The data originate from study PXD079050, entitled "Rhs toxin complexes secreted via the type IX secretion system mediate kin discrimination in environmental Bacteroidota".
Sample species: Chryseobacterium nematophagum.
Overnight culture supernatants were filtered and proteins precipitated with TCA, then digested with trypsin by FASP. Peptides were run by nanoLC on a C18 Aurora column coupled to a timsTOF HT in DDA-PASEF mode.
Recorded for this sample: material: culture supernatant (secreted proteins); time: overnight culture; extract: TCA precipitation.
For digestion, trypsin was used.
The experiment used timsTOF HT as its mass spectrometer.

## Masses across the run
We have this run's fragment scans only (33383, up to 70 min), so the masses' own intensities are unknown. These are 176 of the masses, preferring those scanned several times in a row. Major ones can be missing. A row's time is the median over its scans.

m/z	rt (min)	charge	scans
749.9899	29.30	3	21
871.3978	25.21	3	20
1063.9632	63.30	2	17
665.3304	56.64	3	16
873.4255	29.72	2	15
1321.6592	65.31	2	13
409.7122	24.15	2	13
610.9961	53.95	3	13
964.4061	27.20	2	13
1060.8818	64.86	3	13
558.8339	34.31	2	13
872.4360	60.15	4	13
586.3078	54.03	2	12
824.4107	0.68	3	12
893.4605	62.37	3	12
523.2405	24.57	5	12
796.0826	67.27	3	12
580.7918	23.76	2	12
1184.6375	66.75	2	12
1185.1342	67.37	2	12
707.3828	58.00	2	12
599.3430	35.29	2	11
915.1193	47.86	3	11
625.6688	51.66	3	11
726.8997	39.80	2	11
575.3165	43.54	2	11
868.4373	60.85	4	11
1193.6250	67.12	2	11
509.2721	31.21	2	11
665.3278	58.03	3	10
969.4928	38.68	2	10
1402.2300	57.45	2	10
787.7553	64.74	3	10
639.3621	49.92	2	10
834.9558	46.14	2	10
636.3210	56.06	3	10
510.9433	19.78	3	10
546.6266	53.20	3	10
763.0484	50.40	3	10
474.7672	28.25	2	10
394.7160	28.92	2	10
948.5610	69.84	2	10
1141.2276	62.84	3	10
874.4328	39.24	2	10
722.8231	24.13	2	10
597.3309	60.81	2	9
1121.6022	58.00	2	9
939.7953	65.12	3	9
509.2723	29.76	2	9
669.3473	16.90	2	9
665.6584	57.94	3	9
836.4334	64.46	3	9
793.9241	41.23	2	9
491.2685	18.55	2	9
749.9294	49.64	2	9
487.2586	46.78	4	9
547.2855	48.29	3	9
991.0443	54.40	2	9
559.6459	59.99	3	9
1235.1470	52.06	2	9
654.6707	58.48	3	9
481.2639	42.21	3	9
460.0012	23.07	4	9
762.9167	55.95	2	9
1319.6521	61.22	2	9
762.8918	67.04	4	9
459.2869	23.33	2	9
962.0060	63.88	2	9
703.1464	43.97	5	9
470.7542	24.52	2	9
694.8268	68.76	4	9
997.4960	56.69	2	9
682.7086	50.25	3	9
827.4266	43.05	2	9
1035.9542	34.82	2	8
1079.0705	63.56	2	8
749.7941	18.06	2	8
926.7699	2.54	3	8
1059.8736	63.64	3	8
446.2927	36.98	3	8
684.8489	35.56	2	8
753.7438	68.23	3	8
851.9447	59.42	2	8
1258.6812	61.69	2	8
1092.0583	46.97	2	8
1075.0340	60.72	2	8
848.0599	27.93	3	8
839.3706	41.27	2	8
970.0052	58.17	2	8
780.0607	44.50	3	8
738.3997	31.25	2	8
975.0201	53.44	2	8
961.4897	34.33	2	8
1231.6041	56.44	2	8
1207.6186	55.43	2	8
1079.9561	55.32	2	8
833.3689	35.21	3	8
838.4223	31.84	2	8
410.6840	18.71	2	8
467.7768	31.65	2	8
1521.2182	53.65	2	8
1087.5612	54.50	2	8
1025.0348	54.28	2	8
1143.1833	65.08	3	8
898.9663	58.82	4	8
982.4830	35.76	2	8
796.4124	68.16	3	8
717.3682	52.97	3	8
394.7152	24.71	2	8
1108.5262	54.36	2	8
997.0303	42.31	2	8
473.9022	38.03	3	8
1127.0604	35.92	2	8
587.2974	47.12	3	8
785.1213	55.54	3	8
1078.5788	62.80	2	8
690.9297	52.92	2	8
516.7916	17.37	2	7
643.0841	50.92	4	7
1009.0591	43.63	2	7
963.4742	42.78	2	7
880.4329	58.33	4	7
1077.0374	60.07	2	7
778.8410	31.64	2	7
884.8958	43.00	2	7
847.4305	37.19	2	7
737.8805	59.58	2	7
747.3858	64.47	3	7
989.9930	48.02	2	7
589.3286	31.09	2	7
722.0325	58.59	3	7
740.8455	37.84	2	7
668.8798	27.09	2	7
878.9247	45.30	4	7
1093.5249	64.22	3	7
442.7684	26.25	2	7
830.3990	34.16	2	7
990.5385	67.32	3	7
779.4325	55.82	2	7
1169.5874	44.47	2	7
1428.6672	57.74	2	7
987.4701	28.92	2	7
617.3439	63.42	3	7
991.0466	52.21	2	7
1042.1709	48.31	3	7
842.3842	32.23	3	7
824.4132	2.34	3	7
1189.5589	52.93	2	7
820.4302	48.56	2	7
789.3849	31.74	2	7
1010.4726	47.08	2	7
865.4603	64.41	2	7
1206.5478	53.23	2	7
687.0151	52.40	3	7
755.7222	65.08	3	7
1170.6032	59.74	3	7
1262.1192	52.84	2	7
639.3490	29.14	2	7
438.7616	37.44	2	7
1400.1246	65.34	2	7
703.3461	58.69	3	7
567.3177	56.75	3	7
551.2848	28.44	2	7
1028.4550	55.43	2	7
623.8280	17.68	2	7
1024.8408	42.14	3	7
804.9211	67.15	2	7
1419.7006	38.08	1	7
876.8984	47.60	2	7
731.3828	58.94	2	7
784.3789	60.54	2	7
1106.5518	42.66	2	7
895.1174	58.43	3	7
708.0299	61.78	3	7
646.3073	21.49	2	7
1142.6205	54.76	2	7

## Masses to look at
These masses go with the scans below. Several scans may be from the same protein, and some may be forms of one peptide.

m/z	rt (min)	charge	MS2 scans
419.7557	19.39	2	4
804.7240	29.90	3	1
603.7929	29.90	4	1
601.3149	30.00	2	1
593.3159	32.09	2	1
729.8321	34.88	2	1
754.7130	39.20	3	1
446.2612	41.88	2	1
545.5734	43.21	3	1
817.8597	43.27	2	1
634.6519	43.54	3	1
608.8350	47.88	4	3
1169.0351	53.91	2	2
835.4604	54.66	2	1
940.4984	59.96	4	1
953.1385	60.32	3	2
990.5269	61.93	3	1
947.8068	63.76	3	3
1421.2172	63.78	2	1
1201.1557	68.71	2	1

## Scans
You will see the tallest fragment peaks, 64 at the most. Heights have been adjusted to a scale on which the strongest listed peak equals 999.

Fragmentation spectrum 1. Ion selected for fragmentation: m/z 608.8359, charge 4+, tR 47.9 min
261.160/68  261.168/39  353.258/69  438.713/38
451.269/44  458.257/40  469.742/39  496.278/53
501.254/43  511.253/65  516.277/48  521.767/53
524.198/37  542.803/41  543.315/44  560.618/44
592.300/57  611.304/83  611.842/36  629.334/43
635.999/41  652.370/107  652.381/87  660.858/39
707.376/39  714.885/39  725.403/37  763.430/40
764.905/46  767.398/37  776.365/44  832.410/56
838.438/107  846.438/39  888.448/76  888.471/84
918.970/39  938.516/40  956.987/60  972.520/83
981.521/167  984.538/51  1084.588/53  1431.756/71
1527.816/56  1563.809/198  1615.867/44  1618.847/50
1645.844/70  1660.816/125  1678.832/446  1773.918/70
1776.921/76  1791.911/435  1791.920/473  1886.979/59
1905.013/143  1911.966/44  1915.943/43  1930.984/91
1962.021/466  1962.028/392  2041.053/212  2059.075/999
Possible peptides:
1. FLLPGIIDDQVHFREPGLTHK: 0.99
From: Dihydroorotase (D1632_04450, A0A3M7LFV7)
Explained peaks: {"652.381": "y6", "1084.588": "y9", "542.803": "y9(2+)", "660.858": "y11(2+)", "1563.809": "y13", "1678.832": "y14", "1791.911": "y15", "1905.013": "y16", "1962.021": "y17", "981.521": "y17(2+)", "2059.075": "y18", "261.160": "b2", "984.538": "b9", "1431.756": "y12-NH3", "1660.816": "y14-H2O", "1773.918": "y15-H2O", "1886.979": "y16-H2O", "972.520": "y17-H2O(2+)", "2041.053": "y18-H2O", "496.278": "internal PGIID", "611.304": "internal PGIIDD"}

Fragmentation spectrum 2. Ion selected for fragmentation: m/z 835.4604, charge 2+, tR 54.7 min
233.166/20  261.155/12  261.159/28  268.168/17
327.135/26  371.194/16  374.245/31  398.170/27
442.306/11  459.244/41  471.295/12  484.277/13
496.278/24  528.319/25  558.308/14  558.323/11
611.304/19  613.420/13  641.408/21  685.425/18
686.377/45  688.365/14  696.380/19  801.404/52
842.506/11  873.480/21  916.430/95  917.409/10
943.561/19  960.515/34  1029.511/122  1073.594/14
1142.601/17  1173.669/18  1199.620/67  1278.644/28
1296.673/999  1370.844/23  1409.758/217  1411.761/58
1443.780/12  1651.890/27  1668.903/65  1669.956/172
Relative to scan 1, this peptide measures about 762.41 Da lighter. Shared peaks include scan 1's b2. Shifted by that mass: scan 1's y13 to 801.404 (y6 here), y14 to 916.430 (y7 here), y15 to 1029.511 (y8 here), y16 to 1142.601 (y9 here), y17 to 1199.620 (y10 here).
Possible peptides:
1. FLLPGIIDDQVHFR: 0.99
From: Dihydroorotase (D1632_04450, A0A3M7LFV7)
Explained peaks: {"459.244": "y3", "686.377": "y5", "801.404": "y6", "916.430": "y7", "1029.511": "y8", "1142.601": "y9", "1199.620": "y10", "1296.673": "y11", "1409.758": "y12", "261.159": "b2", "374.245": "b3", "471.295": "b4", "528.319": "b5", "641.408": "b6", "696.380": "y12-H2O(2+)", "233.166": "a2", "268.168": "internal LPG", "496.278": "internal PGIID", "611.304": "internal PGIIDD"}

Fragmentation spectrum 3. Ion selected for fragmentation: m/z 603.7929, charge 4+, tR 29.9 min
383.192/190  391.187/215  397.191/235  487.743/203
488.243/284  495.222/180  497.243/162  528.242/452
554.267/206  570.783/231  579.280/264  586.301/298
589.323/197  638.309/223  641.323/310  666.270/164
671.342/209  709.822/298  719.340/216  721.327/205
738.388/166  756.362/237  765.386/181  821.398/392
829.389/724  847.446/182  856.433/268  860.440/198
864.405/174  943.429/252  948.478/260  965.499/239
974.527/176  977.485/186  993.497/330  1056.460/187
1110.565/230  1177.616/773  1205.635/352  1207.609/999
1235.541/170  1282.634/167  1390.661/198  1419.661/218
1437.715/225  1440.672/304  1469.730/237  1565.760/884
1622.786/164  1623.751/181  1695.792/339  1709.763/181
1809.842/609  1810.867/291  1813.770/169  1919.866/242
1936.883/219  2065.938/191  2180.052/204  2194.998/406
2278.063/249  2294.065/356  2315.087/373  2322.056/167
Possible peptides:
1. VTHTFVNGHLAYENGMIHDEK: 0.99
From: Dihydroorotase (D1632_04450, A0A3M7LFV7)
Explained peaks: {"391.187": "y3", "528.242": "y4", "641.323": "y5", "829.389": "y7", "943.429": "y8", "1235.541": "y10", "1419.661": "y12", "864.405": "y15(2+)", "586.301": "b5", "856.433": "b8", "993.497": "b9", "497.243": "b9(2+)", "1177.616": "b11", "1469.730": "b13", "1709.763": "y15-H2O", "1809.842": "y16-NH3", "2194.998": "y19-NH3", "488.243": "b9-H2O(2+)", "1565.760": "b14-H2O", "1622.786": "b15-H2O", "1623.751": "b15-NH3", "965.499": "a9", "495.222": "internal IHDE"}

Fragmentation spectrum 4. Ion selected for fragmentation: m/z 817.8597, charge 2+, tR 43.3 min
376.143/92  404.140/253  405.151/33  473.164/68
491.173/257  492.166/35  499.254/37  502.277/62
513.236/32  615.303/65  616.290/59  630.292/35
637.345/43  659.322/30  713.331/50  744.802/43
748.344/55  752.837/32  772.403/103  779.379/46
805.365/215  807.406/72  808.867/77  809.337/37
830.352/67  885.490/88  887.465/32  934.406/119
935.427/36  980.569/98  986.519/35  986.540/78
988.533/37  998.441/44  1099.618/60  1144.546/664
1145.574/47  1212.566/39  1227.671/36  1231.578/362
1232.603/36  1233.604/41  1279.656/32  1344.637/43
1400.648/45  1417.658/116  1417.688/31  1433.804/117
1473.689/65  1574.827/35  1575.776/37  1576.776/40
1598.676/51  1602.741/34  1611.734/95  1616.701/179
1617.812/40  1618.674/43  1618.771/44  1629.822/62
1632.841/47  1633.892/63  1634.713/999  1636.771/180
Possible peptides:
1. C(+57.02)GWSPLEGMDFHAK: 0.99
From: Dihydroorotase (D1632_04450, A0A3M7LFV7)
Explained peaks: {"502.277": "y4", "748.344": "y6", "805.365": "y7", "934.406": "y8", "1144.546": "y10", "1231.578": "y11", "616.290": "y11(2+)", "1417.658": "y12", "404.140": "b3", "491.173": "b4", "830.352": "b7", "744.802": "b13(2+)", "473.164": "b4-H2O", "376.143": "a3", "809.337": "precursor-NH3(2+)", "1634.713": "precursor"}

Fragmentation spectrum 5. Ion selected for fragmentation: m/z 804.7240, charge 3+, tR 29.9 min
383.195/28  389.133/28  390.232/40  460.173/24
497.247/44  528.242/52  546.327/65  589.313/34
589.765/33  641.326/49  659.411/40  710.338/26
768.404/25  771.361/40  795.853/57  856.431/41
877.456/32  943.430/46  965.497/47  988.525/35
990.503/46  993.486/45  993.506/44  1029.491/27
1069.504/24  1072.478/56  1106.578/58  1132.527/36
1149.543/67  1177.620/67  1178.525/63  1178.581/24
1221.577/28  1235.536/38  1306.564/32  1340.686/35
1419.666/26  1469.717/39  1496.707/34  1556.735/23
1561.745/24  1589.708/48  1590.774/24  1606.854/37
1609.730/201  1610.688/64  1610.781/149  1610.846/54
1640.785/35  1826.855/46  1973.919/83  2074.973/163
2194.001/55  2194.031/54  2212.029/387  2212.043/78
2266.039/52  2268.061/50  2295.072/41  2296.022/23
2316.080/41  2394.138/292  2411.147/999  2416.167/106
The same neutral mass as scan 3, at another charge and at about the same time. Shared peaks include scan 3's b9(2+), b11, b13, y4, y5, y8, y10 and y12.
Possible peptides:
1. VTHTFVNGHLAYENGMIHDEK: 0.99
From: Dihydroorotase (D1632_04450, A0A3M7LFV7)
Explained peaks: {"528.242": "y4", "641.326": "y5", "943.430": "y8", "1072.478": "y9", "1235.536": "y10", "1306.564": "y11", "1419.666": "y12", "710.338": "y12(2+)", "1556.735": "y13", "1826.855": "y16", "1973.919": "y17", "2074.973": "y18", "2212.029": "y19", "856.431": "b8", "993.486": "b9", "497.247": "b9(2+)", "1106.578": "b10", "1177.620": "b11", "589.313": "b11(2+)", "1340.686": "b12", "1469.717": "b13", "1640.785": "b15", "2266.039": "b20", "1029.491": "y18-NH3(2+)", "2194.001": "y19-H2O", "2295.072": "y20-H2O", "2296.022": "y20-NH3", "965.497": "a9"}

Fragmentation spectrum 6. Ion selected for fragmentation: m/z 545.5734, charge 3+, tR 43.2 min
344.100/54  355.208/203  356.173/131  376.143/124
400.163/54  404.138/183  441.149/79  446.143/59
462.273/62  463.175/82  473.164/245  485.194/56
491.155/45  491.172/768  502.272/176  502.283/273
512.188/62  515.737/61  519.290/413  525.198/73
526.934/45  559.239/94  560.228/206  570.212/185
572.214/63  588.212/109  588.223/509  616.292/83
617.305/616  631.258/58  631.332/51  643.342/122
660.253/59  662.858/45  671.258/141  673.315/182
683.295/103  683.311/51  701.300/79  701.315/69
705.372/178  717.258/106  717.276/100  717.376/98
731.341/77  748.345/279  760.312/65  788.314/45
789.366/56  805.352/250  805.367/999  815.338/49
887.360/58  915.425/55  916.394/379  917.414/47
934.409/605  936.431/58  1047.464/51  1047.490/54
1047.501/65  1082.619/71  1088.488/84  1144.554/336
The same neutral mass as scan 4, in a different charge state and at about the same time. Shared peaks include scan 4's b3, b4, y4, y6, y7, y8, y10 and y11(2+).
Possible peptides:
1. C(+57.02)GWSPLEGMDFHAK: 0.99
From: Dihydroorotase (D1632_04450, A0A3M7LFV7)
Explained peaks: {"355.208": "y3", "502.272": "y4", "617.305": "y5", "748.345": "y6", "805.367": "y7", "934.409": "y8", "1047.490": "y9", "1144.554": "y10", "616.292": "y11(2+)", "404.138": "b3", "491.172": "b4", "588.223": "b5", "701.300": "b6", "916.394": "y8-H2O", "515.737": "y9-NH3(2+)", "473.164": "b4-H2O", "570.212": "b5-H2O", "683.295": "b6-H2O", "376.143": "a3", "463.175": "a4", "560.228": "a5", "673.315": "a6", "356.173": "internal FHA", "400.163": "internal DFH"}

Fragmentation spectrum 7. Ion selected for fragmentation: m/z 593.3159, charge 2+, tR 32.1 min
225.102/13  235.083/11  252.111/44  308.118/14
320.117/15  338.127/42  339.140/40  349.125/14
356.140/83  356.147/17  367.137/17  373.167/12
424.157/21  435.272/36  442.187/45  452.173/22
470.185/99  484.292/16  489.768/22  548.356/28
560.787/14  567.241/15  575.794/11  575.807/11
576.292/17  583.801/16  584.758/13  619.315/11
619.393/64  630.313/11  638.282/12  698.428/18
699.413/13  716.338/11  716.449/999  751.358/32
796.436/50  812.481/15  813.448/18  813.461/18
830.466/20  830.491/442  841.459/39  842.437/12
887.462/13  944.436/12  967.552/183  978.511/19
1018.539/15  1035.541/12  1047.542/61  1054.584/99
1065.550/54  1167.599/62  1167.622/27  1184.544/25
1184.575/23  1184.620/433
Possible peptides:
1. MSHNPAILFR: 0.95
From: Dihydroorotase (D1632_04450, A0A3M7LFV7)
Explained peaks: {"435.272": "y3", "548.356": "y4", "619.393": "y5", "716.449": "y6", "830.491": "y7", "967.552": "y8", "1054.584": "y9", "356.140": "b3", "470.185": "b4", "567.241": "b5", "638.282": "b6", "751.358": "b7", "699.413": "y6-NH3", "813.461": "y7-NH3", "338.127": "b3-H2O", "452.173": "b4-H2O", "442.187": "a4", "252.111": "internal HN", "339.140": "internal SHN"}

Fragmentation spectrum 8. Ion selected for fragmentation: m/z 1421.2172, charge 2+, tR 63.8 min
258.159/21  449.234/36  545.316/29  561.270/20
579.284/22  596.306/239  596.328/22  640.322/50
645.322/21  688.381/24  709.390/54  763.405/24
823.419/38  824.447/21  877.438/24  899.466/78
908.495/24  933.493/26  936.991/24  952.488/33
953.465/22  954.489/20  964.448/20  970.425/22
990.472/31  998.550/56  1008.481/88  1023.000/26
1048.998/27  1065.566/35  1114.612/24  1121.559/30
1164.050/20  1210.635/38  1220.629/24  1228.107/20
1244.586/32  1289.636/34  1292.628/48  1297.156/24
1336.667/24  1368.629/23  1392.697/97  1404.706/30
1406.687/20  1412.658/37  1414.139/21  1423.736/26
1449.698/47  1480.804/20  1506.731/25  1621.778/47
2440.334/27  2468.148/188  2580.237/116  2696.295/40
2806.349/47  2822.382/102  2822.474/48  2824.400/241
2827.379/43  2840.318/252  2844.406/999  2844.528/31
Possible peptides:
1. LFLGSSTGNMLVDNPETLENIFSNTK: 0.99
From: Dihydroorotase (D1632_04450, A0A3M7LFV7)
Explained peaks: {"449.234": "y4", "596.306": "y5", "709.390": "y6", "823.419": "y7", "952.488": "y8", "1065.566": "y9", "1392.697": "y12", "1506.731": "y13", "1621.778": "y14", "2468.148": "y23", "763.405": "b8", "877.438": "b9", "1008.481": "b10", "1121.559": "b11", "1220.629": "b12", "1449.698": "b14", "579.284": "y5-NH3", "990.472": "b10-H2O"}

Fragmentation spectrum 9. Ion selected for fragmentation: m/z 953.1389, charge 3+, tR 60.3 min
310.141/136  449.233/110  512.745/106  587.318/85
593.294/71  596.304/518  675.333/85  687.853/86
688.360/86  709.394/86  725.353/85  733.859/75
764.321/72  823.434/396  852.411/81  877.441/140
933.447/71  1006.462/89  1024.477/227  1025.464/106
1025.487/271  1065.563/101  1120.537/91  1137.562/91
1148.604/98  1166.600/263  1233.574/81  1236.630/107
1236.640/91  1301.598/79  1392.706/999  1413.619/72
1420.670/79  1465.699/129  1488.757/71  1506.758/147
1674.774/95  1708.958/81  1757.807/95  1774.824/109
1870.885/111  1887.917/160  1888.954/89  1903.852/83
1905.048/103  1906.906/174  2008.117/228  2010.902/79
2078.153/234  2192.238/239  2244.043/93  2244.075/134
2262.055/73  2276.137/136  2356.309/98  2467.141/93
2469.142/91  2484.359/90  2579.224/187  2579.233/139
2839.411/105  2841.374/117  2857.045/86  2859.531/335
Against scan 8, this peptide measures about 15.98 Da heavier. Shared peaks include that scan's b9, y4, y5, y6, y7, y9, y12 and y13. Moved by the same mass: scan 8's b10 to 1024.477, b12 to 1236.630, b14 to 1465.699.
Possible peptides:
1. LFLGSSTGNM(+15.99)LVDNPETLENIFSNTK: 0.90
From: Dihydroorotase (D1632_04450, A0A3M7LFV7)
Explained peaks: {"449.233": "y4", "596.304": "y5", "709.394": "y6", "823.434": "y7", "1065.563": "y9", "1166.600": "y10", "1392.706": "y12", "1506.758": "y13", "877.441": "b9", "1024.477": "b10", "1137.562": "b11", "1236.630": "b12", "1465.699": "b14", "2262.055": "b21", "1148.604": "y10-H2O", "687.853": "y12-H2O(2+)", "1488.757": "y13-H2O", "852.411": "y15-NH3(2+)", "2467.141": "y23-NH3", "1233.574": "y23-H2O(2+)", "2579.233": "y24-H2O", "587.318": "b6-H2O", "688.360": "b7-H2O", "1006.462": "b10-H2O", "1120.537": "b11-NH3", "1674.774": "b16-NH3", "1774.824": "b17-H2O", "1887.917": "b18-H2O", "2244.075": "b21-H2O", "1025.487": "b10 13C"}

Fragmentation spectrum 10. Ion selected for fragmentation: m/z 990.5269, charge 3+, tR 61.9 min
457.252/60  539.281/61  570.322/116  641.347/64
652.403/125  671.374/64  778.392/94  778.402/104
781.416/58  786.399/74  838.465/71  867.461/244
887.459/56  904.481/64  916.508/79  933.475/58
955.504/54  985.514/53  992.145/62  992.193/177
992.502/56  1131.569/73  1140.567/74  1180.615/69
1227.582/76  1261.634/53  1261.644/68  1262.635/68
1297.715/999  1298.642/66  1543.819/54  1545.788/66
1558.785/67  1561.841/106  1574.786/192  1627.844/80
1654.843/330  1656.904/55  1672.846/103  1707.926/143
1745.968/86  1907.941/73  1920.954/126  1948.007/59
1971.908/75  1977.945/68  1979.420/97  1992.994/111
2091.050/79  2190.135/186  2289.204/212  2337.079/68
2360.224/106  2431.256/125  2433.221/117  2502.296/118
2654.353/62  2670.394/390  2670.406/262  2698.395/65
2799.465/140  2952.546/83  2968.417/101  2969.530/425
Possible peptides:
1. SAIAGGITSFIDQPNTVPNAVTQELLANK: 0.60
From: Dihydroorotase (D1632_04450, A0A3M7LFV7), if the peptide is right
Explained peaks: {"916.508": "y8", "1297.715": "y12", "2698.395": "y26", "570.322": "b7", "671.374": "b8", "1261.644": "b13", "1672.846": "b17", "887.459": "b10-H2O", "1654.843": "b17-H2O"}
Looks chimeric with: LGSPLAIGIGDKEYFIASDASPFVEFTK (3+, m/z 991.52): b7 652.403, y7 867.461, y11 1227.582, y14 1558.785, b19 1948.007

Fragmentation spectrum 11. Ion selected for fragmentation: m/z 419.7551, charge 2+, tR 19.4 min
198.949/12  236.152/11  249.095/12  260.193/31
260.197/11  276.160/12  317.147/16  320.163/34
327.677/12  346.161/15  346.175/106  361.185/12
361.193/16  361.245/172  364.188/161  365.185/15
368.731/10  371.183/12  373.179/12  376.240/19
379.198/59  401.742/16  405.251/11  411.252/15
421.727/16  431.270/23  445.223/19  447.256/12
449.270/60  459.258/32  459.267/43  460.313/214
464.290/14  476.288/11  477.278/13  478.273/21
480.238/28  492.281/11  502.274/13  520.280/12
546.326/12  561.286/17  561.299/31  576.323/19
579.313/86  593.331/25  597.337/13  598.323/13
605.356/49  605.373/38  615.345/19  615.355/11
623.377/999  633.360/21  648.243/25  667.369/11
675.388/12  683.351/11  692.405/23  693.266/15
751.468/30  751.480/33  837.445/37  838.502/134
Possible peptides:
1. SKYVTLK: 0.45
Explained peaks: {"260.197": "y2", "361.245": "y3", "460.313": "y4", "623.377": "y5", "751.468": "y6", "376.240": "y6(2+)", "379.198": "b3", "579.313": "b5", "361.185": "b3-H2O", "561.299": "b5-H2O", "838.502": "precursor", "346.175": "internal YVT-H2O", "364.188": "internal YVT", "492.281": "internal KYVT"}

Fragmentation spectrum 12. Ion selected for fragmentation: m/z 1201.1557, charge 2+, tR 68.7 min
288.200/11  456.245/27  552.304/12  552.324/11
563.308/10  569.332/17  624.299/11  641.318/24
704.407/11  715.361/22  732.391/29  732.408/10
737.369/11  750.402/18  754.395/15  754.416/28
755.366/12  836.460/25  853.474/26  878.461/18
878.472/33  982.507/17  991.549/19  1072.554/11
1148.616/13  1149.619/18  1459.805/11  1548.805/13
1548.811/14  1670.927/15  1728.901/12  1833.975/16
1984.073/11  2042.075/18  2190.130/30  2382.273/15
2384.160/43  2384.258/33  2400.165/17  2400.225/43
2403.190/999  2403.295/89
Possible peptides:
1. IVNEGQIVESDILIQDDIIFK: 0.90
From: Dihydroorotase (D1632_04450, A0A3M7LFV7)
Explained peaks: {"750.402": "y6", "878.461": "y7", "991.549": "y8", "1548.811": "y13", "456.245": "b4", "641.318": "b6", "754.416": "b7", "853.474": "b8", "982.507": "b9", "732.391": "y6-H2O", "624.299": "b6-NH3", "737.369": "b7-NH3", "836.460": "b8-NH3"}

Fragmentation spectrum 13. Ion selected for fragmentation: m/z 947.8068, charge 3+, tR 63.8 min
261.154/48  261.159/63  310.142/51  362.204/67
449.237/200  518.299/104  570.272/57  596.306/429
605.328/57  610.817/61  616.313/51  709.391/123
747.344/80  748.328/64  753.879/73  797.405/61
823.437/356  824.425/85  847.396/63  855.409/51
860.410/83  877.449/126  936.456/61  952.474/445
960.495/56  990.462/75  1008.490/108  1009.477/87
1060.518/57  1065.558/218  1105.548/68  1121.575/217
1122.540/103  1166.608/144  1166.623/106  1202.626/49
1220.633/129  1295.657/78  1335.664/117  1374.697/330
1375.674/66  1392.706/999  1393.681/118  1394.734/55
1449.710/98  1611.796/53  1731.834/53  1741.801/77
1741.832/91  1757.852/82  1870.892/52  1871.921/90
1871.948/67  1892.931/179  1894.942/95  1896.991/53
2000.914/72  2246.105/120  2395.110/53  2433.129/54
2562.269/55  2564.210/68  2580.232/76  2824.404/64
The same neutral mass as scan 8, at another charge and at about the same time. Recurring here: that scan's b14, y4, y5, y6, y7, y8, y9 and y12.
Possible peptides:
1. LFLGSSTGNMLVDNPETLENIFSNTK: 0.99
From: Dihydroorotase (D1632_04450, A0A3M7LFV7)
Explained peaks: {"362.204": "y3", "449.237": "y4", "596.306": "y5", "709.391": "y6", "823.437": "y7", "952.474": "y8", "1065.558": "y9", "1166.608": "y10", "1295.657": "y11", "1392.706": "y12", "753.879": "y13(2+)", "261.159": "b2", "518.299": "b5", "605.328": "b6", "877.449": "b9", "1008.490": "b10", "1121.575": "b11", "1220.633": "b12", "1335.664": "b13", "1449.710": "b14", "2246.105": "b21", "1374.697": "y12-H2O", "1375.674": "y12-NH3", "2564.210": "y24-NH3", "860.410": "b9-NH3", "990.462": "b10-H2O", "1202.626": "b12-H2O", "1871.921": "b18-H2O"}

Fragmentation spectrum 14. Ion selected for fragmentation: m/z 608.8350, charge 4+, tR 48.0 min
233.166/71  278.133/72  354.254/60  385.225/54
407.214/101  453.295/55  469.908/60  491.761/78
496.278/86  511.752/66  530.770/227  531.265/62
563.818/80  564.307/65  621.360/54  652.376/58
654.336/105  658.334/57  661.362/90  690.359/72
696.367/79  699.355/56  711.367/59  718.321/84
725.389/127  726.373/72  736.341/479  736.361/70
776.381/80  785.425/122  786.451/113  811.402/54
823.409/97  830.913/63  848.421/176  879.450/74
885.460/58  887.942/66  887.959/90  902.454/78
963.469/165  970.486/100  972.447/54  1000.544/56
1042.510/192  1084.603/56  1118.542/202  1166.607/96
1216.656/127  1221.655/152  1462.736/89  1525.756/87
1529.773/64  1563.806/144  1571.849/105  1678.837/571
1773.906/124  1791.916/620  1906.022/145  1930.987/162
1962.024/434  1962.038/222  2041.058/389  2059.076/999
Same precursor as scan 1 and at about the same time. Shared peaks include scan 1's y6, y9, y13, y14, y15, y17 and y18.
Possible peptides:
1. FLLPGIIDDQVHFREPGLTHK: 0.90
From: Dihydroorotase (D1632_04450, A0A3M7LFV7)
Explained peaks: {"385.225": "y3", "652.376": "y6", "1084.603": "y9", "1221.655": "y10", "1563.806": "y13", "1678.837": "y14", "1791.916": "y15", "1962.024": "y17", "2059.076": "y18", "830.913": "y14-H2O(2+)", "1773.906": "y15-H2O", "887.942": "y15-NH3(2+)", "2041.058": "y18-H2O", "233.166": "a2", "1216.656": "precursor(2+)", "496.278": "internal PGIID"}

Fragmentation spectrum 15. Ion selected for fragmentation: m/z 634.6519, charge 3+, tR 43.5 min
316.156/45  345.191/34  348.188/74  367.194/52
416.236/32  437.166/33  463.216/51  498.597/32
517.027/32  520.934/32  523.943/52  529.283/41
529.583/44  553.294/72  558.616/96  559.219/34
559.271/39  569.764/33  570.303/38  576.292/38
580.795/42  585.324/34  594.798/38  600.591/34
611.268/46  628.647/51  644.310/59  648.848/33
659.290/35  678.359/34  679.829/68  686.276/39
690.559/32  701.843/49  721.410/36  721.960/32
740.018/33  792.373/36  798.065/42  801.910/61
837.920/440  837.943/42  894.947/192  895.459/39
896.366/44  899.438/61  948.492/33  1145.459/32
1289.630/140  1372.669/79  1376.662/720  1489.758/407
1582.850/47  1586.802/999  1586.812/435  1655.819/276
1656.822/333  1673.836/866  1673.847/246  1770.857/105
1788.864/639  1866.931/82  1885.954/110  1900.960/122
Possible peptides:
1. IDSPISEEADRIIDGSGK: 0.99
From: Dihydroorotase (D1632_04450, A0A3M7LFV7)
Explained peaks: {"348.188": "y4", "463.216": "y5", "576.292": "y6", "345.191": "y7(2+)", "580.795": "y11(2+)", "1289.630": "y12", "1376.662": "y13", "1489.758": "y14", "1586.802": "y15", "1673.836": "y16", "558.616": "y16(3+)", "1788.864": "y17", "894.947": "y17(2+)", "559.271": "y6-NH3", "679.829": "y13-H2O(2+)", "1655.819": "y16-H2O", "1656.822": "y16-NH3", "1770.857": "y17-H2O", "628.647": "precursor-H2O(3+)"}

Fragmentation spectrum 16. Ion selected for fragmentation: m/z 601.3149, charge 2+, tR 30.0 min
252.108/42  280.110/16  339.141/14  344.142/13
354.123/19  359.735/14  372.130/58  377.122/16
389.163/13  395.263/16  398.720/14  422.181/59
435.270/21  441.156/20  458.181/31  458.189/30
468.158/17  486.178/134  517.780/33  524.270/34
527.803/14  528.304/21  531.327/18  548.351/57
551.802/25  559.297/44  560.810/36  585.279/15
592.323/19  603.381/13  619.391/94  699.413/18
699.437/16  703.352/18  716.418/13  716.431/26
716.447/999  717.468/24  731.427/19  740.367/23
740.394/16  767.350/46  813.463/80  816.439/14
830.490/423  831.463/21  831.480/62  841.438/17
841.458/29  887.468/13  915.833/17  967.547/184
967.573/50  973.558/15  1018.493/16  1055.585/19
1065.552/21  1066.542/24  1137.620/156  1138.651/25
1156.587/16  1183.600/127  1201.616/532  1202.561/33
Relative to scan 7, the neutral mass is about 16.00 Da heavier. Recurring here: scan 7's y3, y4, y5, y6, y7 and y8. Shifted by that mass: scan 7's b3 to 372.130, b4 to 486.178, b7 to 767.350.
Possible peptides:
1. M(+15.99)SHNPAILFR: 0.99
From: Dihydroorotase (D1632_04450, A0A3M7LFV7)
Explained peaks: {"435.270": "y3", "548.351": "y4", "619.391": "y5", "716.447": "y6", "830.490": "y7", "967.547": "y8", "527.803": "y9(2+)", "372.130": "b3", "486.178": "b4", "767.350": "b7", "531.327": "y4-NH3", "699.413": "y6-NH3", "813.463": "y7-NH3", "354.123": "b3-H2O", "422.181": "b4-CH4SO", "468.158": "b4-H2O", "703.352": "b7-CH4SO", "816.439": "b8-CH4SO", "344.142": "a3", "458.181": "a4", "1201.616": "precursor", "252.108": "internal HN", "339.141": "internal SHN", "395.263": "internal PAIL"}

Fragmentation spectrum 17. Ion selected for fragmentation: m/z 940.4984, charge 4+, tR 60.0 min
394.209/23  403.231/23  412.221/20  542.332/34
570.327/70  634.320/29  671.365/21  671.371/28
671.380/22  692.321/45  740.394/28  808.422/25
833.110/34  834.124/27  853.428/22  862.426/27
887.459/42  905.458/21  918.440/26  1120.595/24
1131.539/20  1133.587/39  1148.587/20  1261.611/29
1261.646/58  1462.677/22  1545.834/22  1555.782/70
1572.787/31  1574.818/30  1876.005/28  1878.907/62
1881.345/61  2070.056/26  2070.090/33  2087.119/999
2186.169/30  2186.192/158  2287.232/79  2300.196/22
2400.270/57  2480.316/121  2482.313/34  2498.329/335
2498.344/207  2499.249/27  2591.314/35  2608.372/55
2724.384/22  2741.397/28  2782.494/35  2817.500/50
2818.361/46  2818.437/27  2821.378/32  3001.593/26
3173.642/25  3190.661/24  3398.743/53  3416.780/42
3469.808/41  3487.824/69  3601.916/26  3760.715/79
Possible peptides:
1. SAIAGGITSFIDQPNTVPNAVTQELLANKYEIGAQK: 0.90
From: Dihydroorotase (D1632_04450, A0A3M7LFV7)
Explained peaks: {"403.231": "y4", "808.422": "y7", "1876.005": "y17", "2087.119": "y19", "2186.192": "y20", "2287.232": "y21", "2498.329": "y23", "2741.397": "y25", "3001.593": "y27", "1120.595": "y31(3+)", "3416.780": "y32", "3487.824": "y33", "570.327": "b7", "671.371": "b8", "1133.587": "b12", "1261.646": "b13", "2070.090": "y19-NH3", "2480.316": "y23-H2O", "2608.372": "y24-H2O", "2724.384": "y25-NH3", "3398.743": "y32-H2O", "3469.808": "y33-H2O", "740.394": "b9-H2O", "887.459": "b10-H2O", "1555.782": "b16-H2O", "542.332": "a7", "412.221": "internal PNTV"}

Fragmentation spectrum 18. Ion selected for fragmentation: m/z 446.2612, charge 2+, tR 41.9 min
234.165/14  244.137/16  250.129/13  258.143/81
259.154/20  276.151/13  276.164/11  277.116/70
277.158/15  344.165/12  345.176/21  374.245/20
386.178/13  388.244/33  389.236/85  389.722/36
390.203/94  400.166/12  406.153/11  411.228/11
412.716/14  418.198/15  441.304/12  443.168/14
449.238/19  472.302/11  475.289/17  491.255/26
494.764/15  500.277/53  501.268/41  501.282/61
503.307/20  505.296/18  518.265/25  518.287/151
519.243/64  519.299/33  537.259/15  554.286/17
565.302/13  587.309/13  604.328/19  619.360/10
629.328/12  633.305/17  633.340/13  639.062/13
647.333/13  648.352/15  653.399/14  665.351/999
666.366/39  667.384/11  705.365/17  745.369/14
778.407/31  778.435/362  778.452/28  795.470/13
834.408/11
Possible peptides:
1. LLFEIEK: 0.99
From: Dihydroorotase (D1632_04450, A0A3M7LFV7)
Explained peaks: {"276.151": "y2", "389.236": "y3", "518.287": "y4", "665.351": "y5", "778.435": "y6", "389.722": "y6(2+)", "374.245": "b3", "258.143": "y2-H2O", "500.277": "y4-H2O", "647.333": "y5-H2O", "277.116": "internal FE", "390.203": "internal LFE", "519.243": "internal FEIE"}

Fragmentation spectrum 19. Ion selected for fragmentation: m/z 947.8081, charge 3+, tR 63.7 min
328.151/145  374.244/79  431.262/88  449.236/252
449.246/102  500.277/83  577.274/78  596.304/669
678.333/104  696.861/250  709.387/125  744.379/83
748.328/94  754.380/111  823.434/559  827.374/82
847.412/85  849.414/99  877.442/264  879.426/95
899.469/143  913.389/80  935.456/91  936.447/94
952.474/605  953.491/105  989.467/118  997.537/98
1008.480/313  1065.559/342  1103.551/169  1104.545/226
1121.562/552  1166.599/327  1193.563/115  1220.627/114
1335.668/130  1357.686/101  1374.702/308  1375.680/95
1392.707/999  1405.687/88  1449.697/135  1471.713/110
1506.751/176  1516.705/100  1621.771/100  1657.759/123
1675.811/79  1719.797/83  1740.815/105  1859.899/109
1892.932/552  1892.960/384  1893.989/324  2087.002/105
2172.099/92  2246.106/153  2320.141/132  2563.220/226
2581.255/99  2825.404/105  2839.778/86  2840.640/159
The same precursor as scan 13 and at about the same time. The peaks in common include that scan's y4, y5, y6, y7, y8, y9, y10 and y12.
Possible peptides:
1. LFLGSSTGNMLVDNPETLENIFSNTK: 0.99
From: Dihydroorotase (D1632_04450, A0A3M7LFV7)
Explained peaks: {"449.236": "y4", "596.304": "y5", "709.387": "y6", "823.434": "y7", "952.474": "y8", "1065.559": "y9", "1166.599": "y10", "1392.707": "y12", "696.861": "y12(2+)", "1506.751": "y13", "1621.771": "y14", "2581.255": "y24", "374.244": "b3", "431.262": "b4", "877.442": "b9", "1008.480": "b10", "1121.562": "b11", "1220.627": "b12", "1335.668": "b13", "1449.697": "b14", "1675.811": "b16", "2246.106": "b21", "935.456": "y8-NH3", "1374.702": "y12-H2O", "1375.680": "y12-NH3", "2563.220": "y24-H2O", "1103.551": "b11-H2O", "1104.545": "b11-NH3", "1657.759": "b16-H2O", "328.151": "internal PET"}

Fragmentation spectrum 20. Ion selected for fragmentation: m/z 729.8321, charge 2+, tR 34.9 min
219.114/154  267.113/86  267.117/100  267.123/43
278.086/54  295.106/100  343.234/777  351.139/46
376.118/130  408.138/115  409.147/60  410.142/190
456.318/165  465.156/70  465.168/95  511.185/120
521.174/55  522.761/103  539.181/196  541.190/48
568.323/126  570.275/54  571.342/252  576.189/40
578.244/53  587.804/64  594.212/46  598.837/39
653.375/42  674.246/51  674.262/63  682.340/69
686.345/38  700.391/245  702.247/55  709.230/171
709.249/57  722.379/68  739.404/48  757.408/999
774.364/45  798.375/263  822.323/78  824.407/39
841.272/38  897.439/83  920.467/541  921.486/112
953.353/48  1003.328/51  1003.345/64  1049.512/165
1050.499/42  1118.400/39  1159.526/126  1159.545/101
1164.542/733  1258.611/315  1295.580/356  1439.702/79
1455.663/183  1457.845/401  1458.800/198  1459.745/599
Possible peptides:
1. YMDEYGEDIPVK: 0.99
From: Dihydroorotase (D1632_04450, A0A3M7LFV7)
Explained peaks: {"343.234": "y3", "456.318": "y4", "571.342": "y5", "700.391": "y6", "757.408": "y7", "920.467": "y8", "1049.512": "y9", "1164.542": "y10", "1295.580": "y11", "295.106": "b2", "410.142": "b3", "539.181": "b4", "702.247": "b5", "1003.328": "b8", "739.404": "y7-H2O", "521.174": "b4-H2O", "267.117": "a2", "511.185": "a4", "674.246": "a5", "376.118": "internal MDE", "408.138": "internal DEY"}

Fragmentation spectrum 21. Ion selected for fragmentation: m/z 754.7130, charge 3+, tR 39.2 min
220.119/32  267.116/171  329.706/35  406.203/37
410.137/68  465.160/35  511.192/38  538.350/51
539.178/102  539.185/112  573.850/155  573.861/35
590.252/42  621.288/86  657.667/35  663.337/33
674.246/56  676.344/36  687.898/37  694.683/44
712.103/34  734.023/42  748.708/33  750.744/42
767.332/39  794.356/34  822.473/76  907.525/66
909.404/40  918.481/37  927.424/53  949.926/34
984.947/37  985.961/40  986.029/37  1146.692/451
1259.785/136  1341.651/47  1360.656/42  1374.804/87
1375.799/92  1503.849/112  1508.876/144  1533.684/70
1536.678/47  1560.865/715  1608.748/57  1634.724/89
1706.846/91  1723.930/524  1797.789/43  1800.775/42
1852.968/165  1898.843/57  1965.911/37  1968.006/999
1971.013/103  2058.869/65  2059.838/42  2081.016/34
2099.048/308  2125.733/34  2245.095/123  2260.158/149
Against scan 20, this peptide measures about 803.47 Da heavier. Shared peaks include scan 20's b3 and b4. Moved by the same mass: that scan's y3 to 1146.692 (y9 here), y4 to 1259.785 (y10 here), y5 to 1374.804 (y11 here), y6 to 1503.849 (y12 here), y7 to 1560.865 (y13 here).
Possible peptides:
1. YMDEYGEDIPVKFHHLIR: 0.99
From: Dihydroorotase (D1632_04450, A0A3M7LFV7)
Explained peaks: {"538.350": "y4", "822.473": "y6", "1146.692": "y9", "573.850": "y9(2+)", "1259.785": "y10", "1374.804": "y11", "687.898": "y11(2+)", "1503.849": "y12", "1560.865": "y13", "1723.930": "y14", "1852.968": "y15", "1968.006": "y16", "2099.048": "y17", "410.137": "b3", "539.178": "b4", "794.356": "b13(2+)", "918.481": "y15-NH3(2+)", "2081.016": "y17-H2O", "267.116": "a2", "748.708": "precursor-H2O(3+)", "465.160": "internal DEYG", "539.185": "internal MDEY", "1375.799": "y11 13C"}

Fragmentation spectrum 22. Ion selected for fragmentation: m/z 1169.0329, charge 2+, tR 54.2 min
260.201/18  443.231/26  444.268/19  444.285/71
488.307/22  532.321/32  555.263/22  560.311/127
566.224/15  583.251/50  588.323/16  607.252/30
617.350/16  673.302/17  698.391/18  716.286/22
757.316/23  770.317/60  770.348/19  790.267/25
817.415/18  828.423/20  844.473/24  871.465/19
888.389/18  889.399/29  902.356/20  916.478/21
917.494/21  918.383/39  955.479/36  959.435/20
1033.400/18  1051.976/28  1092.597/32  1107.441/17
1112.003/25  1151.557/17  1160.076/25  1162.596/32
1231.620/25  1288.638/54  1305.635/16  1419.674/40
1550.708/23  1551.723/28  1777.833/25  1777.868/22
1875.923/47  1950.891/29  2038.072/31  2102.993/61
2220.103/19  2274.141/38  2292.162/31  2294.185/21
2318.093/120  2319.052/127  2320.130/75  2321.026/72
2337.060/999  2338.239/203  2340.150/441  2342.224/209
Possible peptides:
1. AYANYGFMMGGTNDNLEEVLK: 0.90
From: Dihydroorotase (D1632_04450, A0A3M7LFV7)
Explained peaks: {"260.201": "y2", "488.307": "y4", "617.350": "y5", "844.473": "y7", "1231.620": "y11", "1288.638": "y12", "1419.674": "y13", "1550.708": "y14", "959.435": "y17(2+)", "1051.976": "y19(2+)", "583.251": "b5", "918.383": "b8", "566.224": "b5-NH3", "770.317": "b7-NH3", "2337.060": "precursor", "1551.723": "y14 13C"}

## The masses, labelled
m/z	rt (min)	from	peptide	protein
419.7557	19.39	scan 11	SKYVTLK (only a guess)	-
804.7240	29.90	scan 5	VTHTFVNGHLAYENGMIHDEK	Dihydroorotase (A0A3M7LFV7)
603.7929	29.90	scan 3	VTHTFVNGHLAYENGMIHDEK	Dihydroorotase (A0A3M7LFV7)
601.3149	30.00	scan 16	M(+15.99)SHNPAILFR	Dihydroorotase (A0A3M7LFV7)
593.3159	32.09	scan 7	MSHNPAILFR	Dihydroorotase (A0A3M7LFV7)
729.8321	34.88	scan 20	YMDEYGEDIPVK	Dihydroorotase (A0A3M7LFV7)
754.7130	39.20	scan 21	YMDEYGEDIPVKFHHLIR	Dihydroorotase (A0A3M7LFV7)
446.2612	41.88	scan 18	LLFEIEK	Dihydroorotase (A0A3M7LFV7)
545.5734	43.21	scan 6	C(+57.02)GWSPLEGMDFHAK	Dihydroorotase (A0A3M7LFV7)
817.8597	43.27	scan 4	C(+57.02)GWSPLEGMDFHAK	Dihydroorotase (A0A3M7LFV7)
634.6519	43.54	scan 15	IDSPISEEADRIIDGSGK	Dihydroorotase (A0A3M7LFV7)
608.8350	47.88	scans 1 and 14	FLLPGIIDDQVHFREPGLTHK	Dihydroorotase (A0A3M7LFV7)
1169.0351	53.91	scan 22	AYANYGFMMGGTNDNLEEVLK	Dihydroorotase (A0A3M7LFV7)
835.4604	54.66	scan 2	FLLPGIIDDQVHFR	Dihydroorotase (A0A3M7LFV7)
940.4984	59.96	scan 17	SAIAGGITSFIDQPNTVPNAVTQELLANKYEIGAQK	Dihydroorotase (A0A3M7LFV7)
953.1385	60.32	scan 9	LFLGSSTGNM(+15.99)LVDNPETLENIFSNTK	Dihydroorotase (A0A3M7LFV7)
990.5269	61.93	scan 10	SAIAGGITSFIDQPNTVPNAVTQELLANK (uncertain)	Dihydroorotase (A0A3M7LFV7), if the peptide is right
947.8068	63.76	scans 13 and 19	LFLGSSTGNMLVDNPETLENIFSNTK	Dihydroorotase (A0A3M7LFV7)
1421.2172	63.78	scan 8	LFLGSSTGNMLVDNPETLENIFSNTK	Dihydroorotase (A0A3M7LFV7)
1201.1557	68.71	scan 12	IVNEGQIVESDILIQDDIIFK	Dihydroorotase (A0A3M7LFV7)

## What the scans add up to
- Scans 1, 2, 3, 4, 5, 6, 7, 8, 9, 12, 13, 14, 15, 16, 17, 18, 19, 20, 21 and 22: 13 peptides of Dihydroorotase (D1632_04450, A0A3M7LFV7). These scans cover residues 10-69, 78-134, 145-170, 190-207, 356-365, 400-434 and 439-445 of its 445 residues. Scan 10 may belong here too.